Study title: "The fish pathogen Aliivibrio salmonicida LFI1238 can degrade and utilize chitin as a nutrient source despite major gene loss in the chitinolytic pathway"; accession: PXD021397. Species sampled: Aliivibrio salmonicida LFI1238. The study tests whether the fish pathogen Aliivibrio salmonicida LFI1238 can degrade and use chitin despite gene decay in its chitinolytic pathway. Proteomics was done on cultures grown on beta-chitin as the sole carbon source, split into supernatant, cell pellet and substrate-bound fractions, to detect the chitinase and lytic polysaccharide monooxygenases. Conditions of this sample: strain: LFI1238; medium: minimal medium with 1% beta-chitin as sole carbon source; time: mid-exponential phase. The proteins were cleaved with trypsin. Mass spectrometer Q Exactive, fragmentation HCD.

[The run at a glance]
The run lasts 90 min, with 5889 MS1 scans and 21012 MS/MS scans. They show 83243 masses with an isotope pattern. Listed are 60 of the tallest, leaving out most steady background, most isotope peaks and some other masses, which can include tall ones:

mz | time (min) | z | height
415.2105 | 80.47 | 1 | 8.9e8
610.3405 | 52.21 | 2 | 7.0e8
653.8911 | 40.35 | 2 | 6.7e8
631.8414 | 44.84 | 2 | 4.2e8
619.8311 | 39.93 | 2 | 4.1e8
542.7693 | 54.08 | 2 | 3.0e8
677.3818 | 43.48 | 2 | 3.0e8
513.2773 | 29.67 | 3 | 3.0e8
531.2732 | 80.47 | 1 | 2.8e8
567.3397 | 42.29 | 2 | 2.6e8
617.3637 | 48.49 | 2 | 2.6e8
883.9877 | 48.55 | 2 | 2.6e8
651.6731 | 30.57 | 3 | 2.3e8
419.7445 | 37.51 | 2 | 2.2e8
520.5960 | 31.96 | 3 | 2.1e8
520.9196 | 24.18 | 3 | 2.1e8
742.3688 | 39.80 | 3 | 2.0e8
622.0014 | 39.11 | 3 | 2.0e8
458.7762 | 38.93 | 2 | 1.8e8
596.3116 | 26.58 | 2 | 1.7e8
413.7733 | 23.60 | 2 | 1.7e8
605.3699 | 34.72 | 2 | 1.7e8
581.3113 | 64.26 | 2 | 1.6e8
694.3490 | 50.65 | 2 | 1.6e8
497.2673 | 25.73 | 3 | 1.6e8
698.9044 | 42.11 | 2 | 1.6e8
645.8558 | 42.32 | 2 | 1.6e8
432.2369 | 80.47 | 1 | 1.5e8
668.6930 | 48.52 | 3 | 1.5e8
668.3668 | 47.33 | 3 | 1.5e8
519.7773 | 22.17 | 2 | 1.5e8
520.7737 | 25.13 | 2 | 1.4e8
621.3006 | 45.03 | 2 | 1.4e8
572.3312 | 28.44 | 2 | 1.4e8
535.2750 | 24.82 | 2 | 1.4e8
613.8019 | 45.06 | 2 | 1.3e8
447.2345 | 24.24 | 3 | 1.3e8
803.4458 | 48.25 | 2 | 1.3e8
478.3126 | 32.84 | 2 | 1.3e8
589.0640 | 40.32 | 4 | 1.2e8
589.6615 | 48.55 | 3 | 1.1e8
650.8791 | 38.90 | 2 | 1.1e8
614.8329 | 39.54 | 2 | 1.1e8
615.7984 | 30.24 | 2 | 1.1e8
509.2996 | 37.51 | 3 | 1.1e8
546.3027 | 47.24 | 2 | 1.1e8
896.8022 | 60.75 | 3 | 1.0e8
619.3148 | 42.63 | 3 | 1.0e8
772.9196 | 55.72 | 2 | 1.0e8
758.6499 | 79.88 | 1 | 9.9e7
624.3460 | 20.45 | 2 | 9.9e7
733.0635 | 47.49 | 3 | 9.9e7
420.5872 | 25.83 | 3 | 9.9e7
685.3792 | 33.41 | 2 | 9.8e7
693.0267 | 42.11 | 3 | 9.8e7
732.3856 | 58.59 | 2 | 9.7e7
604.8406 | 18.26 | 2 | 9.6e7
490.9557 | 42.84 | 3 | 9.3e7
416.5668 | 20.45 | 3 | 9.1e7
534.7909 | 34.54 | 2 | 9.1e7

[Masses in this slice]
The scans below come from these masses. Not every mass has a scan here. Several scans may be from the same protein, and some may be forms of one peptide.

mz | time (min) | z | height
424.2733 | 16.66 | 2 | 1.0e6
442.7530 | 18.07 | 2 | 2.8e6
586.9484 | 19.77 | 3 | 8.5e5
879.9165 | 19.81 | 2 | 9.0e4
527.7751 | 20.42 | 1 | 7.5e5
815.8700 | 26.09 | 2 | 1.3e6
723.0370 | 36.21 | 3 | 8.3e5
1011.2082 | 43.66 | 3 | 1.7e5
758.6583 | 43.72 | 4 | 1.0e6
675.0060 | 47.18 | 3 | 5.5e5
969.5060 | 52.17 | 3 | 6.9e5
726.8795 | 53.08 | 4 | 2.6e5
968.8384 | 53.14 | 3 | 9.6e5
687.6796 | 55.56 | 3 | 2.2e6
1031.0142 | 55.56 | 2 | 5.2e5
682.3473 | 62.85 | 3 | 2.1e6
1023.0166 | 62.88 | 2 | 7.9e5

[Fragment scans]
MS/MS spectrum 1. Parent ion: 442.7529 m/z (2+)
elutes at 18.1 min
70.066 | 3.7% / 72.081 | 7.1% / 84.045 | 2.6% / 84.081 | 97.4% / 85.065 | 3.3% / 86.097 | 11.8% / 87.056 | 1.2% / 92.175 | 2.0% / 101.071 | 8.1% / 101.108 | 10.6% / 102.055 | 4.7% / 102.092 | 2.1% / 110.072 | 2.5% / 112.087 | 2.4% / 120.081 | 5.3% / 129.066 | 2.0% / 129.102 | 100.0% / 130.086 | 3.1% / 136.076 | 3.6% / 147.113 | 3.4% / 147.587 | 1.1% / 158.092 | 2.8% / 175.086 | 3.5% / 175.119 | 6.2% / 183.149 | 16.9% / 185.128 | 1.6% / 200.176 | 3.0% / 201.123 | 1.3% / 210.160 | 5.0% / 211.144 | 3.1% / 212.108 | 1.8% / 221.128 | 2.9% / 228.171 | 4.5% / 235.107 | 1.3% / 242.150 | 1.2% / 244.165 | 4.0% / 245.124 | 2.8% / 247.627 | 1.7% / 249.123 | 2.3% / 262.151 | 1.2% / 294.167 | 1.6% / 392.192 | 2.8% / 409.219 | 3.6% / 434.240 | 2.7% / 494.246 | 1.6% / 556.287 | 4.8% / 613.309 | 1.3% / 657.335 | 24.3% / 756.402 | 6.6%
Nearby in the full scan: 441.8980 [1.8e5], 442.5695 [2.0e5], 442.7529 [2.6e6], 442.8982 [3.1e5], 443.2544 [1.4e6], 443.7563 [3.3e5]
Annotated peaks: [(72.081, "imm V"), (84.081, "imm K-NH3"), (101.108, "a1"), (112.087, "imm R-NH3"), (120.081, "imm F"), (158.092, "y1-NH3"), (175.119, "y1"), (200.176, "a2"), (210.160, "b2-H2O"), (211.144, "b2-NH3"), (228.171, "b2"), (245.124, "y2-NH3"), (262.151, "y2"), (392.192, "y3-NH3"), (409.219, "y3"), (434.240, "prec-NH3++"), (556.287, "y4"), (657.335, "y5"), (756.402, "y6")]
Shortlist:
#1 KVTFFSR 99%
From: Histidine biosynthesis bifunctional protein HisIE (hisI, B6EJ94)

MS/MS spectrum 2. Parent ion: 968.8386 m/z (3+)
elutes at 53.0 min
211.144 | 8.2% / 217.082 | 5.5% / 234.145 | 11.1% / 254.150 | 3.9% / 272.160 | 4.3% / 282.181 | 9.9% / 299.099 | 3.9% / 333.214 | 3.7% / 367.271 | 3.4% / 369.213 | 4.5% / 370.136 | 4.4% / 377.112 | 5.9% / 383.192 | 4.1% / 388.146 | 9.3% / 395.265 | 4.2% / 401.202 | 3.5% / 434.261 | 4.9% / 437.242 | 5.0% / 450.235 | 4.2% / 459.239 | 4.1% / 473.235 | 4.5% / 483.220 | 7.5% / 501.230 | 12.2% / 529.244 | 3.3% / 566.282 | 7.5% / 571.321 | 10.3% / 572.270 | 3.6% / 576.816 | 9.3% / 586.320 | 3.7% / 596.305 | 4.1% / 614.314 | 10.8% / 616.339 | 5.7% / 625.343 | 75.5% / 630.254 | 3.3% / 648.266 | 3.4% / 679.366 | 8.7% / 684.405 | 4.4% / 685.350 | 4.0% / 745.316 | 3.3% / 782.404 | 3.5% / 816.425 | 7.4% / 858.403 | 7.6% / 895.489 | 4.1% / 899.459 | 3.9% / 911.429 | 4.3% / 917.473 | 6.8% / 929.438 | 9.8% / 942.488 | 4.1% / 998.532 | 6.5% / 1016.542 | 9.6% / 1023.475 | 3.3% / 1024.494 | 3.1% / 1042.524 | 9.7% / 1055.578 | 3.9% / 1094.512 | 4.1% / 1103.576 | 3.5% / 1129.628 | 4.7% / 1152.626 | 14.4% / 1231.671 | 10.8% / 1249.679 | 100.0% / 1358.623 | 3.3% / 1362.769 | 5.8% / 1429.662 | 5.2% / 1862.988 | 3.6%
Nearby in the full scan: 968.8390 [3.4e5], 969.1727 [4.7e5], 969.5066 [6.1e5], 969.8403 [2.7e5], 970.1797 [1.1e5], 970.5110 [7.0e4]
Annotated peaks: [(211.144, "internal-PL"), (217.082, "internal-SE"), (234.145, "y2"), (254.150, "b3-H2O"), (272.160, "b3"), (282.181, "internal-PLA"), (333.214, "y3"), (369.213, "internal-SPLA"), (377.112, "internal-SEC[+57.0215]"), (383.192, "b4-H2O"), (395.265, "internal-PLAI"), (401.202, "b4"), (434.261, "y4"), (437.242, "internal-PPLE"), (566.282, "internal-PPLEE"), (571.321, "y5"), (576.816, "y10++"), (616.339, "y11-H2O++"), (625.343, "y11++"), (630.254, "b6-H2O"), (648.266, "b6"), (679.366, "internal-PPLEEI"), (684.405, "y6"), (745.316, "b7"), (858.403, "b8"), (911.429, "b9-H2O"), (929.438, "b9"), (942.488, "y8"), (1042.524, "b10"), (1055.578, "y9"), (1152.626, "y10"), (1231.671, "y11-H2O"), (1249.679, "y11"), (1358.623, "b14"), (1362.769, "y12"), (1429.662, "b15"), (1862.988, "y18")]
Shortlist:
#1 ALSEC[+57.0215]SPLAIN[+0.9840]GSGALLPPLEEIHTVSK 90%
From: NAD-dependent malic enzyme (maeA, B6EK11)

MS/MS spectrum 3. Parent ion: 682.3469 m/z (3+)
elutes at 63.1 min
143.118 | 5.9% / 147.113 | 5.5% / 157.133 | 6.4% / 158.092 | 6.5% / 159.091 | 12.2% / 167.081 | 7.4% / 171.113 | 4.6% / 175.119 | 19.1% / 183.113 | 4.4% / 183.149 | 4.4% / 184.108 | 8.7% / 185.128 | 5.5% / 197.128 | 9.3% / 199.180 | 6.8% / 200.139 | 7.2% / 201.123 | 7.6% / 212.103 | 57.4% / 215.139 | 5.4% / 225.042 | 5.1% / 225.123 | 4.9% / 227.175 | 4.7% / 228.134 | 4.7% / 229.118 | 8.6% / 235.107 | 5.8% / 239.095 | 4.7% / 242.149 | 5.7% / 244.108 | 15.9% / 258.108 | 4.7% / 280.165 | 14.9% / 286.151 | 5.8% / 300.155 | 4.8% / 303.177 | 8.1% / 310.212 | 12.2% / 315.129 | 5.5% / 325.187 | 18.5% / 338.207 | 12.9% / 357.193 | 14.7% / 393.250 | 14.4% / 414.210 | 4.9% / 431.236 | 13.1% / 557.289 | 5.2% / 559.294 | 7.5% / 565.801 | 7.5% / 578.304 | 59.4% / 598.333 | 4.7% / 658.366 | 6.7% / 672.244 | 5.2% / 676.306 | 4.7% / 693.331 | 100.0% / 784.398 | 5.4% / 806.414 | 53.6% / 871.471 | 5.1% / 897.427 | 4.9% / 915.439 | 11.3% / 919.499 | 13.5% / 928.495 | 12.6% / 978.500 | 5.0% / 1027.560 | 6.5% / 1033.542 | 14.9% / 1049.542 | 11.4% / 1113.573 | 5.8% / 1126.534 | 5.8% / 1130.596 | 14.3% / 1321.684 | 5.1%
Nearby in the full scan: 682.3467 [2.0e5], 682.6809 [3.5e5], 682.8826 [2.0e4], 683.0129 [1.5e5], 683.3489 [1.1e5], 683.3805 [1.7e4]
Annotated peaks: [(143.118, "internal-GL-CO"), (158.092, "y1-NH3"), (159.091, "imm W"), (171.113, "internal-GL"), (175.119, "y1"), (184.108, "internal-PN-CO"), (199.180, "internal-LL-CO"), (200.139, "internal-NL-CO"), (201.123, "internal-LD-CO"), (212.103, "internal-PN"), (227.175, "internal-LL"), (228.134, "internal-NL"), (229.118, "internal-LD"), (242.149, "internal-LQ"), (244.108, "b2"), (258.108, "internal-QE"), (286.151, "y2-NH3"), (303.177, "y2"), (315.129, "internal-QEG"), (325.187, "internal-PNL"), (357.193, "b3"), (414.210, "y3-NH3"), (431.236, "y3"), (557.289, "y9-NH3++"), (565.801, "y9++"), (578.304, "y4"), (598.333, "b5"), (676.306, "y5-NH3"), (693.331, "y5"), (784.398, "b7"), (806.414, "y6"), (897.427, "b8-H2O"), (915.439, "b8"), (919.499, "y7"), (1033.542, "y8"), (1113.573, "y9-NH3"), (1126.534, "b10"), (1130.596, "y9")]
Shortlist:
#1 WGLLQEGMPNLLDFQQR 99%
From: NAD-dependent malic enzyme (maeA, B6EK11)

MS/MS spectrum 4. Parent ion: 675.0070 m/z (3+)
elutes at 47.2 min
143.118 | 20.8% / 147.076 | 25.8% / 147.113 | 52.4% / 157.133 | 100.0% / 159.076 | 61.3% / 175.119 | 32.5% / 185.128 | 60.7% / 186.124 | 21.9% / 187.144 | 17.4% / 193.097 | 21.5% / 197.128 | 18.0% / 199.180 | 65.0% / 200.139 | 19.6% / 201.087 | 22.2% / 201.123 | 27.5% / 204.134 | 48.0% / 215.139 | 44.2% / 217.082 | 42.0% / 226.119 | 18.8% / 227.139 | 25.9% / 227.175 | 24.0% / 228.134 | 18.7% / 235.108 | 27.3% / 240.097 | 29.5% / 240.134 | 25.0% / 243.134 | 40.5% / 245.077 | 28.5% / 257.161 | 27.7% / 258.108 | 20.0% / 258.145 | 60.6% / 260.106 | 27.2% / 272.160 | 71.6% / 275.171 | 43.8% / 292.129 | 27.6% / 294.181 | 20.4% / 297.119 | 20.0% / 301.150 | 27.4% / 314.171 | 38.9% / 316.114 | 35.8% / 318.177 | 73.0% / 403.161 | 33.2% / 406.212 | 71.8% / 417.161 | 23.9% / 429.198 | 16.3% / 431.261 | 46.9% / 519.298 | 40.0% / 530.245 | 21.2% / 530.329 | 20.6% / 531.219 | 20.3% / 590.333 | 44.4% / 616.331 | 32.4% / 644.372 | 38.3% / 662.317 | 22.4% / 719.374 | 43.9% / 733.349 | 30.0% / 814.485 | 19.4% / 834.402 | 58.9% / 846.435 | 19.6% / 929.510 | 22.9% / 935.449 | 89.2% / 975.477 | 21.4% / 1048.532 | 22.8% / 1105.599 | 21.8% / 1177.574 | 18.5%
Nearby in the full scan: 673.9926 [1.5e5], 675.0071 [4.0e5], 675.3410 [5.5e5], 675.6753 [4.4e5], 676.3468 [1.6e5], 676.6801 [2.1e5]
Annotated peaks: [(147.113, "y1"), (157.133, "a2"), (185.128, "b2"), (257.161, "y2-H2O"), (258.145, "y2-NH3"), (275.171, "y2"), (292.129, "internal-GYA"), (314.171, "b3"), (316.114, "internal-DEA"), (406.212, "y3"), (417.161, "internal-TDEA"), (429.198, "internal-DEAL"), (519.298, "y4"), (590.333, "y5"), (662.317, "b6"), (719.374, "y6"), (733.349, "b7"), (834.402, "y7"), (846.435, "b8"), (935.449, "y8"), (975.477, "b9"), (1048.532, "y9"), (1177.574, "y10")]
Shortlist:
#1 AIEQGYALEITDEALMQK 99%
From: NAD-dependent malic enzyme (maeA, B6EK11)

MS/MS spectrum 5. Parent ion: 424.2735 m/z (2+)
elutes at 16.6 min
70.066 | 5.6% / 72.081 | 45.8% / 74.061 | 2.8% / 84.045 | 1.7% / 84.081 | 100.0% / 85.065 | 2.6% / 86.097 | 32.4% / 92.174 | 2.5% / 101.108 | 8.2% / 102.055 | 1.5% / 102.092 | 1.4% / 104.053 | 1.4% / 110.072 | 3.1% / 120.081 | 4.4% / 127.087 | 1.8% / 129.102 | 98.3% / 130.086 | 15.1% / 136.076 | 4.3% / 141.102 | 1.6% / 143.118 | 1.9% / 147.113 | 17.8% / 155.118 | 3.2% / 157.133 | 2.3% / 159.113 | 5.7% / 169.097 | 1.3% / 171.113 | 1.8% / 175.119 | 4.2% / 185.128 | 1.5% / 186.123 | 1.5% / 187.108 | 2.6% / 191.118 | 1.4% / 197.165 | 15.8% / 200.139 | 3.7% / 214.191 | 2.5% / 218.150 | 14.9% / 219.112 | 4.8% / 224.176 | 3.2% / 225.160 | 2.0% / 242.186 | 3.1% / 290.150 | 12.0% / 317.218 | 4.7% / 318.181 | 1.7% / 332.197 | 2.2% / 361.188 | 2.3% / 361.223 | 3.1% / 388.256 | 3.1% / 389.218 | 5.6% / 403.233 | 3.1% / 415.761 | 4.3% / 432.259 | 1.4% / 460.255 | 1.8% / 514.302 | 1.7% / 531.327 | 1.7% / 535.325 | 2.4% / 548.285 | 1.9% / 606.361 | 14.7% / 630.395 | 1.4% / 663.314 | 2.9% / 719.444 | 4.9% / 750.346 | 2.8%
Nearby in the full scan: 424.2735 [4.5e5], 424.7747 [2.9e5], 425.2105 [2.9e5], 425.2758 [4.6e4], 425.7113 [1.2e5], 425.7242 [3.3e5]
Annotated peaks: [(72.081, "imm V"), (84.081, "imm K-NH3"), (86.097, "imm L/I"), (101.108, "a1"), (120.081, "imm F"), (129.102, "y1-H2O"), (130.086, "y1-NH3"), (147.113, "y1"), (200.139, "y2-H2O"), (214.191, "a2"), (218.150, "y2"), (224.176, "b2-H2O"), (225.160, "b2-NH3"), (242.186, "b2"), (290.150, "internal-AFA"), (317.218, "y3"), (318.181, "internal-FAV"), (332.197, "internal-IAF"), (388.256, "y4"), (389.218, "internal-AFAV"), (403.233, "internal-IAFA"), (415.761, "prec-NH3++"), (514.302, "b5-NH3"), (531.327, "b5"), (535.325, "y5"), (606.361, "y6"), (630.395, "b6"), (719.444, "y7")]
Shortlist:
#1 KIAFAVAK 99%
From: NAD-dependent malic enzyme (maeA, B6EK11)

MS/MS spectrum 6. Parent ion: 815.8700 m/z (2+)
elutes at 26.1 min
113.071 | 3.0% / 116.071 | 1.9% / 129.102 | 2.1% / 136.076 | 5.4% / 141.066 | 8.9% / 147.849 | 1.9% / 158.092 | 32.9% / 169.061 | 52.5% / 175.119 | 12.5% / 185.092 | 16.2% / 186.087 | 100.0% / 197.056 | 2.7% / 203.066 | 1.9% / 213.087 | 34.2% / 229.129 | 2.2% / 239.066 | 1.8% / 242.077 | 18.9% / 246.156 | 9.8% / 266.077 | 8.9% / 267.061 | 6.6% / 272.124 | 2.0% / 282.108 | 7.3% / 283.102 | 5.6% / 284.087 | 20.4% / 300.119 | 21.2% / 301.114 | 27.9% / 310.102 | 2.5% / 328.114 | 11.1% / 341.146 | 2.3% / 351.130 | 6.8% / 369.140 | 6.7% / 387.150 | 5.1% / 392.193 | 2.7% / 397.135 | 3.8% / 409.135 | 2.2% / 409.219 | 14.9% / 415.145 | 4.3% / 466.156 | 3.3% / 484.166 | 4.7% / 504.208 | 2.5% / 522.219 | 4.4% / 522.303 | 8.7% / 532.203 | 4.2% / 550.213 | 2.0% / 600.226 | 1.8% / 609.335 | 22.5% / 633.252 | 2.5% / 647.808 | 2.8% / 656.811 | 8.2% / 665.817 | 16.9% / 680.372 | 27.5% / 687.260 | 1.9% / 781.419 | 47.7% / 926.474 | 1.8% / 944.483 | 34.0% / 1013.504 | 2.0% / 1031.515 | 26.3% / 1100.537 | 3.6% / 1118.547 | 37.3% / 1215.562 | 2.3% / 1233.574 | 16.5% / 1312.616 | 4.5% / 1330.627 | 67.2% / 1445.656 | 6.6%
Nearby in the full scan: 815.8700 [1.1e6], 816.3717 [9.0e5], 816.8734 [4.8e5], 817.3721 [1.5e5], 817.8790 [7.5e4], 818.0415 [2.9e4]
Annotated peaks: [(136.076, "imm Y"), (158.092, "a2"), (169.061, "b2-NH3"), (175.119, "y1"), (185.092, "internal-DP-CO"), (186.087, "b2"), (203.066, "internal-DS"), (213.087, "internal-DP"), (229.129, "y2-NH3"), (246.156, "y2"), (282.108, "internal-PDS-H2O"), (283.102, "b3-H2O"), (284.087, "b3-NH3"), (300.119, "internal-PDS"), (301.114, "b3"), (328.114, "internal-DPD"), (387.150, "internal-PDSS"), (392.193, "y3-NH3"), (409.219, "y3"), (415.145, "internal-DPDS"), (522.303, "y4"), (550.213, "internal-PDSSY"), (600.226, "b6"), (609.335, "y5"), (656.811, "y12-H2O++"), (665.817, "y12++"), (680.372, "y6"), (687.260, "b7"), (781.419, "y7"), (926.474, "y8-H2O"), (944.483, "y8"), (1013.504, "y9-H2O"), (1031.515, "y9"), (1100.537, "y10-H2O"), (1118.547, "y10"), (1215.562, "y11-H2O"), (1233.574, "y11"), (1312.616, "y12-H2O"), (1330.627, "y12"), (1445.656, "y13")]
Shortlist:
#1 NADPDSSYTASLYAR 99%
From: Histidine biosynthesis bifunctional protein HisIE (hisI, B6EJ94)

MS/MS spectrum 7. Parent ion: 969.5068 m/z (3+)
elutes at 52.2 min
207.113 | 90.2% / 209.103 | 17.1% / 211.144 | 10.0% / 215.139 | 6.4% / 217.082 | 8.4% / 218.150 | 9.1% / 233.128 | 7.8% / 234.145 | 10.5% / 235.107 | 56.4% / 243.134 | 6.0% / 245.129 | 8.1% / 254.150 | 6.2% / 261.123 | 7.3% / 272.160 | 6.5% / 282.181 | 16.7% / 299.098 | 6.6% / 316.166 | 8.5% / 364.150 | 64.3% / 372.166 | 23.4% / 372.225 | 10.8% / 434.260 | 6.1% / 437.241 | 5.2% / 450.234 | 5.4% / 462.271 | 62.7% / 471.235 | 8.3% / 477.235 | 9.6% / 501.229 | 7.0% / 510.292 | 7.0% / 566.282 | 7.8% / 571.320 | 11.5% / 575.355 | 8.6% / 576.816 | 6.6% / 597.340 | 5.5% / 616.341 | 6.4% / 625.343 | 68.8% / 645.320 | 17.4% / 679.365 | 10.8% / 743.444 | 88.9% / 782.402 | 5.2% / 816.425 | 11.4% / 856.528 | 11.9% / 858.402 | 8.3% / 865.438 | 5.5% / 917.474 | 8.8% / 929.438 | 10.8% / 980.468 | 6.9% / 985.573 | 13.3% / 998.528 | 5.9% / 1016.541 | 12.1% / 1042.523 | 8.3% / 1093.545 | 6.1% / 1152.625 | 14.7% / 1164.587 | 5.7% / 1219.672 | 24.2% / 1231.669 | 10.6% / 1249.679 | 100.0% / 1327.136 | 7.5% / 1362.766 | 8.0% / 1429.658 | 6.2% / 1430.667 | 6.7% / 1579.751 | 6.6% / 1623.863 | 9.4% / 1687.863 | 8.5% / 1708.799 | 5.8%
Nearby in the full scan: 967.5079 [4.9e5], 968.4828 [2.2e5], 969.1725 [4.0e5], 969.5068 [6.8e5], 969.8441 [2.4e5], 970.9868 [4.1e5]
Annotated peaks: [(234.145, "y2"), (254.150, "b3-H2O"), (272.160, "b3"), (282.181, "internal-PLA"), (434.260, "y4"), (437.241, "internal-PPLE"), (510.292, "internal-PLAIN[+0.9840]"), (566.282, "internal-PPLEE"), (571.320, "y5"), (576.816, "y10++"), (616.341, "y11-H2O++"), (625.343, "y11++"), (679.365, "internal-PPLEEI"), (858.402, "b8"), (929.438, "b9"), (1042.523, "b10"), (1152.625, "y10"), (1231.669, "y11-H2O"), (1249.679, "y11"), (1362.766, "y12"), (1429.658, "b15"), (1430.667, "b15 iso1")]
Shortlist:
#1 ALSEC[+57.0215]SPLAIN[+0.9840]GSGALLPPLEEIHTVSK isolated at M+2 90%
From: NAD-dependent malic enzyme (maeA, B6EK11)

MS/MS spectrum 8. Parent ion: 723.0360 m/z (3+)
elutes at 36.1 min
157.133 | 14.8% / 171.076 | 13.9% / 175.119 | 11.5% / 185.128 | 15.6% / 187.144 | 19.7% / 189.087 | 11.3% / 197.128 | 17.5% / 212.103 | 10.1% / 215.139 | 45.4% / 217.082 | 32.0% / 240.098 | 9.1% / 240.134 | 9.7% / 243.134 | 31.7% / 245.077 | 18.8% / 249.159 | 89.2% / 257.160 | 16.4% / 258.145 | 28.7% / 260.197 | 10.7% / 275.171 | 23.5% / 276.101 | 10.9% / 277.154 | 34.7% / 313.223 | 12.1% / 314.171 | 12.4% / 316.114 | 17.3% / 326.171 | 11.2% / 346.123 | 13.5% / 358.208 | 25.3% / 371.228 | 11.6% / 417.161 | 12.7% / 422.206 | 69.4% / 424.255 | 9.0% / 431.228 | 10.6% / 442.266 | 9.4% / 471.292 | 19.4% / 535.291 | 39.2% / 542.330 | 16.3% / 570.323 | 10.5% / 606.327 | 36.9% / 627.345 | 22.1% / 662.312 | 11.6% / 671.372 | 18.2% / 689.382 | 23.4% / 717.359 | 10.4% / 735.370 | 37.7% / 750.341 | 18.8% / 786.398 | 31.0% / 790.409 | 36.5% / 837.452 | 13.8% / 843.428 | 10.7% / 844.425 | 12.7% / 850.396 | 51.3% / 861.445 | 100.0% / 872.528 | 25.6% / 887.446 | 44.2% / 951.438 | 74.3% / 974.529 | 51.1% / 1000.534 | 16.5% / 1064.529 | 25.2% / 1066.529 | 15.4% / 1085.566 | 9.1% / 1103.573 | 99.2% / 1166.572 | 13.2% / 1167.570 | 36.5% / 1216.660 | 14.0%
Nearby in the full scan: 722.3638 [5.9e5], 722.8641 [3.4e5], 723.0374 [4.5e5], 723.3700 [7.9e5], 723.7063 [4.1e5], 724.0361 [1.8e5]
Annotated peaks: [(157.133, "internal-AI-CO"), (185.128, "internal-AI"), (187.144, "internal-IT-CO"), (189.087, "internal-TD-CO"), (197.128, "internal-IT-H2O"), (215.139, "internal-IT"), (217.082, "internal-TD"), (243.134, "internal-IE"), (245.077, "internal-DE"), (257.160, "y2-H2O"), (258.145, "y2-NH3"), (275.171, "y2"), (276.101, "internal-M[+15.9949]Q"), (277.154, "b5-NH3++"), (313.223, "b3"), (314.171, "internal-AIE"), (316.114, "internal-DEA"), (346.123, "internal-TDE"), (358.208, "y3-CH4SO"), (417.161, "internal-TDEA"), (422.206, "y3"), (424.255, "b4-H2O"), (431.228, "b8++"), (442.266, "b4"), (471.292, "y4-CH4SO"), (535.291, "y4"), (542.330, "a5"), (570.323, "b5"), (606.327, "y5"), (627.345, "b6"), (671.372, "y6-CH4SO"), (717.359, "prec-NH3+++"), (735.370, "y6"), (786.398, "y7-CH4SO"), (790.409, "b7"), (843.428, "b8-H2O"), (844.425, "b8-NH3"), (850.396, "y7"), (861.445, "b8"), (887.446, "y8-CH4SO"), (951.438, "y8"), (974.529, "b9"), (1000.534, "y9-CH4SO"), (1064.529, "y9"), (1085.566, "b10-H2O"), (1103.573, "b10"), (1216.660, "b11")]
Shortlist:
#1 KAIEQGYALEITDEALM[+15.9949]QK 99%
From: NAD-dependent malic enzyme (maeA, B6EK11)

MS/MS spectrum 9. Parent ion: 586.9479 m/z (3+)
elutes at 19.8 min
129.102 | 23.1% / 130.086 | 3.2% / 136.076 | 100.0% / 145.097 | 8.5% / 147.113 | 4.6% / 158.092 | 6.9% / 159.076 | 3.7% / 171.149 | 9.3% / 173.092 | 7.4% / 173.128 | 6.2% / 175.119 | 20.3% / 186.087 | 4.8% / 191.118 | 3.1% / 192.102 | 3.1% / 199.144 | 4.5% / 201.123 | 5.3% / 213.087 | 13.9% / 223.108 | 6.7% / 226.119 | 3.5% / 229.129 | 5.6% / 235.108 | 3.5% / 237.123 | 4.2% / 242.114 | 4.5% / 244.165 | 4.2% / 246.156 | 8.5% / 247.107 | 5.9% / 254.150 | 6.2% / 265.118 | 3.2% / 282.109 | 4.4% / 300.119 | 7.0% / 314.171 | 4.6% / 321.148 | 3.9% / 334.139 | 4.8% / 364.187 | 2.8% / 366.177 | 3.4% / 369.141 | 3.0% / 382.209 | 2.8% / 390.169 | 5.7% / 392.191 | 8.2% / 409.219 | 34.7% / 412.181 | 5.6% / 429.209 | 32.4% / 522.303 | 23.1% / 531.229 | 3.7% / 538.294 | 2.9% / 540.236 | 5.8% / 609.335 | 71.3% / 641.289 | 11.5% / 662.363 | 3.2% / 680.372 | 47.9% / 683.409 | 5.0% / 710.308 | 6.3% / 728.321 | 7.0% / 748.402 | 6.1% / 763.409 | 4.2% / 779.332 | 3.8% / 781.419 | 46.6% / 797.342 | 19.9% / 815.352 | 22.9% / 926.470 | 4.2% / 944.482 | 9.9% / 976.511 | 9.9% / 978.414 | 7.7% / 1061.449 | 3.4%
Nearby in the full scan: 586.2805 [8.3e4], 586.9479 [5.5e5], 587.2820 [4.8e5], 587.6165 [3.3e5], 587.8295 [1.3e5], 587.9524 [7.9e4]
Compared with scan 6, this peptide measures about 128.10 Da heavier. Shared peaks include scan 6's y1, y2, y3, y4, y5, y6, y7 and y8. Moved by the same mass: that scan's b3 to 429.209 (b4 here), b6 to 728.321 (b7 here), b7 to 815.352 (b8 here).
Annotated peaks: [(136.076, "imm Y"), (145.097, "internal-TA-CO"), (158.092, "y1-NH3"), (159.076, "internal-AS"), (173.092, "internal-TA"), (173.128, "internal-SL-CO"), (175.119, "y1"), (186.087, "internal-NA"), (201.123, "internal-SL"), (213.087, "internal-DP"), (226.119, "b2-NH3"), (229.129, "y2-NH3"), (235.108, "internal-YA"), (237.123, "internal-YT-CO"), (246.156, "y2"), (247.107, "internal-YT-H2O"), (265.118, "internal-YT"), (282.109, "internal-PDS-H2O"), (300.119, "internal-PDS"), (321.148, "b6++"), (364.187, "internal-SLY"), (382.209, "y7-H2O++"), (392.191, "y3-NH3"), (409.219, "y3"), (412.181, "b4-NH3"), (429.209, "b4"), (522.303, "y4"), (531.229, "b10-H2O++"), (540.236, "b10++"), (609.335, "y5"), (641.289, "b6"), (662.363, "y6-H2O"), (680.372, "y6"), (710.308, "b7-H2O"), (728.321, "b7"), (763.409, "y7-H2O"), (781.419, "y7"), (797.342, "b8-H2O"), (815.352, "b8"), (926.470, "y8-H2O"), (944.482, "y8"), (978.414, "b9"), (1061.449, "b10-H2O")]
Shortlist:
#1 KNADPDSSYTASLYAR 99%
From: Histidine biosynthesis bifunctional protein HisIE (hisI, B6EJ94)

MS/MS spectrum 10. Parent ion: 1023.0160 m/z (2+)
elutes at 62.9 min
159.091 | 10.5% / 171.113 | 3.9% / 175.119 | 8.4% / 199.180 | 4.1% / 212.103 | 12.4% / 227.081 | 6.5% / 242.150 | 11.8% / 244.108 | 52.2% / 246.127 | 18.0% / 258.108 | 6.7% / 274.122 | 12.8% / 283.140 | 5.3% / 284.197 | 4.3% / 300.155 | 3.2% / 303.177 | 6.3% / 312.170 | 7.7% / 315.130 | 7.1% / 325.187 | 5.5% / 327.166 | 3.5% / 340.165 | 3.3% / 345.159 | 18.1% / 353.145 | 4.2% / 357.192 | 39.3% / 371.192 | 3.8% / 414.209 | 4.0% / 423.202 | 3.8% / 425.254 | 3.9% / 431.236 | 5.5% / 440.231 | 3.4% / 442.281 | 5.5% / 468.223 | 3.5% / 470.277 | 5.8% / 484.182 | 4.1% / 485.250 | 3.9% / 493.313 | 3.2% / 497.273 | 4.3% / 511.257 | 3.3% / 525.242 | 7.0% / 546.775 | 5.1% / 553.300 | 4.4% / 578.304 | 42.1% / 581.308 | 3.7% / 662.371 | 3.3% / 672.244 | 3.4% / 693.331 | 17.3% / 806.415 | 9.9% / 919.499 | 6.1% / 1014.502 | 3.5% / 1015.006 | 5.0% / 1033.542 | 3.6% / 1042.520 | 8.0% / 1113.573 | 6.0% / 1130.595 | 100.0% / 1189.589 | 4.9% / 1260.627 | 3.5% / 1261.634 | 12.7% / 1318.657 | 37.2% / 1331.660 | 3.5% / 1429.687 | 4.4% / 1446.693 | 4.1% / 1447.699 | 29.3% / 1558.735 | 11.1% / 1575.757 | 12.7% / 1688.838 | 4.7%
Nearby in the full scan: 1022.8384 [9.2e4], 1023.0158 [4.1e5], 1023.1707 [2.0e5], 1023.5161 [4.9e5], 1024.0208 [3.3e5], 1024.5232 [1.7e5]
The same neutral mass as scan 3, at another charge and at about the same time. Recurring here: that scan's y2, y3, y4, y5, y6, y7, y8 and y9.
Annotated peaks: [(159.091, "imm W"), (171.113, "internal-GL"), (175.119, "y1"), (212.103, "internal-PN"), (242.150, "internal-LQ"), (244.108, "b2"), (258.108, "internal-QE"), (284.197, "internal-GLL"), (303.177, "y2"), (315.130, "internal-QEG"), (325.187, "internal-PNL"), (357.192, "b3"), (371.192, "internal-LQE"), (414.209, "y3-NH3"), (431.236, "y3"), (442.281, "a4"), (470.277, "b4"), (553.300, "internal-PNLLD"), (578.304, "y4"), (581.308, "b5-NH3"), (693.331, "y5"), (806.415, "y6"), (919.499, "y7"), (1014.502, "prec-NH3++"), (1015.006, "prec-NH3++ iso1"), (1033.542, "y8"), (1113.573, "y9-NH3"), (1130.595, "y9"), (1261.634, "y10"), (1318.657, "y11"), (1429.687, "y12-H2O"), (1447.699, "y12"), (1558.735, "y13-NH3"), (1575.757, "y13"), (1688.838, "y14")]
Shortlist:
#1 WGLLQEGMPNLLDFQQR 99%
From: NAD-dependent malic enzyme (maeA, B6EK11)

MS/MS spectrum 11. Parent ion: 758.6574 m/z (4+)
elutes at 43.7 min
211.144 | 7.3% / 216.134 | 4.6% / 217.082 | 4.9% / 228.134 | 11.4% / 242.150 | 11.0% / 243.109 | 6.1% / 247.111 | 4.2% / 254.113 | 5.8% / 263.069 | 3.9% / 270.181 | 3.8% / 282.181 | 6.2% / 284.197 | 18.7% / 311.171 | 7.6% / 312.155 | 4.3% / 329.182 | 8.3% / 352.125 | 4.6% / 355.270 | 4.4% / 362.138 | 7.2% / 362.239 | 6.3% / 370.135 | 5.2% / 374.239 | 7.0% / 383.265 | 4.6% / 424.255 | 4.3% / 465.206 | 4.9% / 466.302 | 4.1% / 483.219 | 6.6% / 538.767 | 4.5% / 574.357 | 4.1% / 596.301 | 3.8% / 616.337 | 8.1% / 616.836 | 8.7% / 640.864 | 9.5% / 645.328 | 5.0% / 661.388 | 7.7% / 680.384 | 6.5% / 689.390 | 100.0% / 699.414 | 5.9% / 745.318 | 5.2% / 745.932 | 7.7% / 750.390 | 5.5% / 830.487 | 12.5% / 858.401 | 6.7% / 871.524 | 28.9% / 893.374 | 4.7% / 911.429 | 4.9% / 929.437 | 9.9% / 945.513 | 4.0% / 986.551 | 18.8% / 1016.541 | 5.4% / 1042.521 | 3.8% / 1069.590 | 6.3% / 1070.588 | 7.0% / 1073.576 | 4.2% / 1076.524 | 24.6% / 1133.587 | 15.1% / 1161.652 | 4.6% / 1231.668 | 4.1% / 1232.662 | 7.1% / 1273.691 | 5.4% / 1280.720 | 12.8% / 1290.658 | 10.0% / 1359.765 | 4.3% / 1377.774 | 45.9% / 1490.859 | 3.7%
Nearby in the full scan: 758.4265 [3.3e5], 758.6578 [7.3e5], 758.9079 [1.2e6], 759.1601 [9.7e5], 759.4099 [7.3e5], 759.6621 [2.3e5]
Compared with scan 2, the neutral mass is about 127.11 Da heavier. Recurring here: that scan's b7, b8, b9 and b10.
Annotated peaks: [(211.144, "internal-PL"), (216.134, "internal-SK"), (217.082, "internal-SE"), (228.134, "internal-IN"), (242.150, "internal-GAL"), (282.181, "internal-PLA"), (329.182, "internal-SGAL"), (362.239, "y3"), (640.864, "y11++"), (680.384, "y12-H2O++"), (689.390, "y12++"), (699.414, "y6"), (745.318, "b7"), (745.932, "y13++"), (858.401, "b8"), (911.429, "b9-H2O"), (929.437, "b9"), (986.551, "y19-H2O++"), (1042.521, "b10"), (1070.588, "y9"), (1280.720, "y11"), (1359.765, "y12-H2O"), (1377.774, "y12"), (1490.859, "y13")]
Shortlist:
#1 ALSEC[+57.0215]SPLAINGSGALLPPLEEIHTVSKK 90%
From: NAD-dependent malic enzyme (maeA, B6EK11)

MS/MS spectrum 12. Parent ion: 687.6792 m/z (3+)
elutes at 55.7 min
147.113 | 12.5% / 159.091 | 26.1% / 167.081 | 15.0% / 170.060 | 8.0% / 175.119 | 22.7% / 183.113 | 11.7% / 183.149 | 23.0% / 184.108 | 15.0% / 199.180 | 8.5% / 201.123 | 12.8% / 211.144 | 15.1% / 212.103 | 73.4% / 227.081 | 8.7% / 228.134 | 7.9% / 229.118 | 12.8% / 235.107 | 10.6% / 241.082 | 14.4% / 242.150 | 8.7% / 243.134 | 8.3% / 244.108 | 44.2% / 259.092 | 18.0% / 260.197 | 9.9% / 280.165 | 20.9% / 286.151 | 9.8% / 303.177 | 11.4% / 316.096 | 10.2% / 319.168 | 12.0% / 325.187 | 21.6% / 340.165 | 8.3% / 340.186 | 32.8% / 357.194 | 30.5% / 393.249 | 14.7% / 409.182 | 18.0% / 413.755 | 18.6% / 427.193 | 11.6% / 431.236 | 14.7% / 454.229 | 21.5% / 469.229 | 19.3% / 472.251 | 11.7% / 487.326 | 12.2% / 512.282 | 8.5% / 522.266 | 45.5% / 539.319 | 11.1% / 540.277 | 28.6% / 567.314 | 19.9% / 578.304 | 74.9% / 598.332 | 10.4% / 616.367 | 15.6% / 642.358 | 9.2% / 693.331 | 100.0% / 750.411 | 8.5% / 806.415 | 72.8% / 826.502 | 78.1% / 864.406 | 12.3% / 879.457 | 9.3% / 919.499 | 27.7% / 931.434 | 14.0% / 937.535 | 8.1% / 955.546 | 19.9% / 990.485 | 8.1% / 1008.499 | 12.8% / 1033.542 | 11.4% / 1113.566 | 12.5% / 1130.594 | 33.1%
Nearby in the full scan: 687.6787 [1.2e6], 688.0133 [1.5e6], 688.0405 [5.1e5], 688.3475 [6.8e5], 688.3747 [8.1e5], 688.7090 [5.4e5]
Compared with scan 3, the neutral mass is about 16.00 Da heavier. The peaks in common include that scan's y2, y3, y4, y5, y6, y7, y8 and y9. Moved by the same mass: scan 3's b8 to 931.434.
Annotated peaks: [(159.091, "imm W"), (175.119, "y1"), (244.108, "b2"), (286.151, "y2-NH3"), (303.177, "y2"), (325.187, "internal-PNL"), (357.194, "b3"), (431.236, "y3"), (578.304, "y4"), (598.332, "b5"), (693.331, "y5"), (806.415, "y6"), (919.499, "y7"), (931.434, "b8"), (1033.542, "y8"), (1113.566, "y9-NH3"), (1130.594, "y9")]
Shortlist:
#1 WGLLQEGM[+15.9949]PNLLDFQQR 99%
From: NAD-dependent malic enzyme (maeA, B6EK11)

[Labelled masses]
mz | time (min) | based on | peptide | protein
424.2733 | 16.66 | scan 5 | KIAFAVAK | maeA
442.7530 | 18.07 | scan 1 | KVTFFSR | hisI
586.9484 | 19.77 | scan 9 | KNADPDSSYTASLYAR | hisI
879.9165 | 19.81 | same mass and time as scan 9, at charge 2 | KNADPDSSYTASLYAR | hisI
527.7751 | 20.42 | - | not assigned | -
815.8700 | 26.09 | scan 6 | NADPDSSYTASLYAR | hisI
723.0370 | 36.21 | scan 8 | KAIEQGYALEITDEALM[+15.9949]QK | maeA
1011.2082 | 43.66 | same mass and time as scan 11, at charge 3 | ALSEC[+57.0215]SPLAINGSGALLPPLEEIHTVSKK | maeA
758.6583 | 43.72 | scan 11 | ALSEC[+57.0215]SPLAINGSGALLPPLEEIHTVSKK | maeA
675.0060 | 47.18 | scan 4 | AIEQGYALEITDEALMQK | maeA
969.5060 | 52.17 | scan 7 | ALSEC[+57.0215]SPLAIN[+0.9840]GSGALLPPLEEIHTVSK isolated at M+2 | maeA
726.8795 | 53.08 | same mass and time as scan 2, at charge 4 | ALSEC[+57.0215]SPLAIN[+0.9840]GSGALLPPLEEIHTVSK | maeA
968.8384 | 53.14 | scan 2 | ALSEC[+57.0215]SPLAIN[+0.9840]GSGALLPPLEEIHTVSK | maeA
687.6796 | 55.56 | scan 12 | WGLLQEGM[+15.9949]PNLLDFQQR | maeA
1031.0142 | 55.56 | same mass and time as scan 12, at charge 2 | WGLLQEGM[+15.9949]PNLLDFQQR | maeA
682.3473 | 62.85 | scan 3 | WGLLQEGMPNLLDFQQR | maeA
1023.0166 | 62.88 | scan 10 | WGLLQEGMPNLLDFQQR | maeA

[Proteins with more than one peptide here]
- Scans 1, 6 and 9: 3 peptides of Histidine biosynthesis bifunctional protein HisIE (hisI, B6EJ94). These scans cover residues 50-56 and 129-144 of its 206 residues.
- Scans 2, 3, 4, 5, 7, 8, 10, 11 and 12: 6 peptides of NAD-dependent malic enzyme (maeA, B6EK11). These scans cover residues 335-351 and 490-544 of its 562 residues.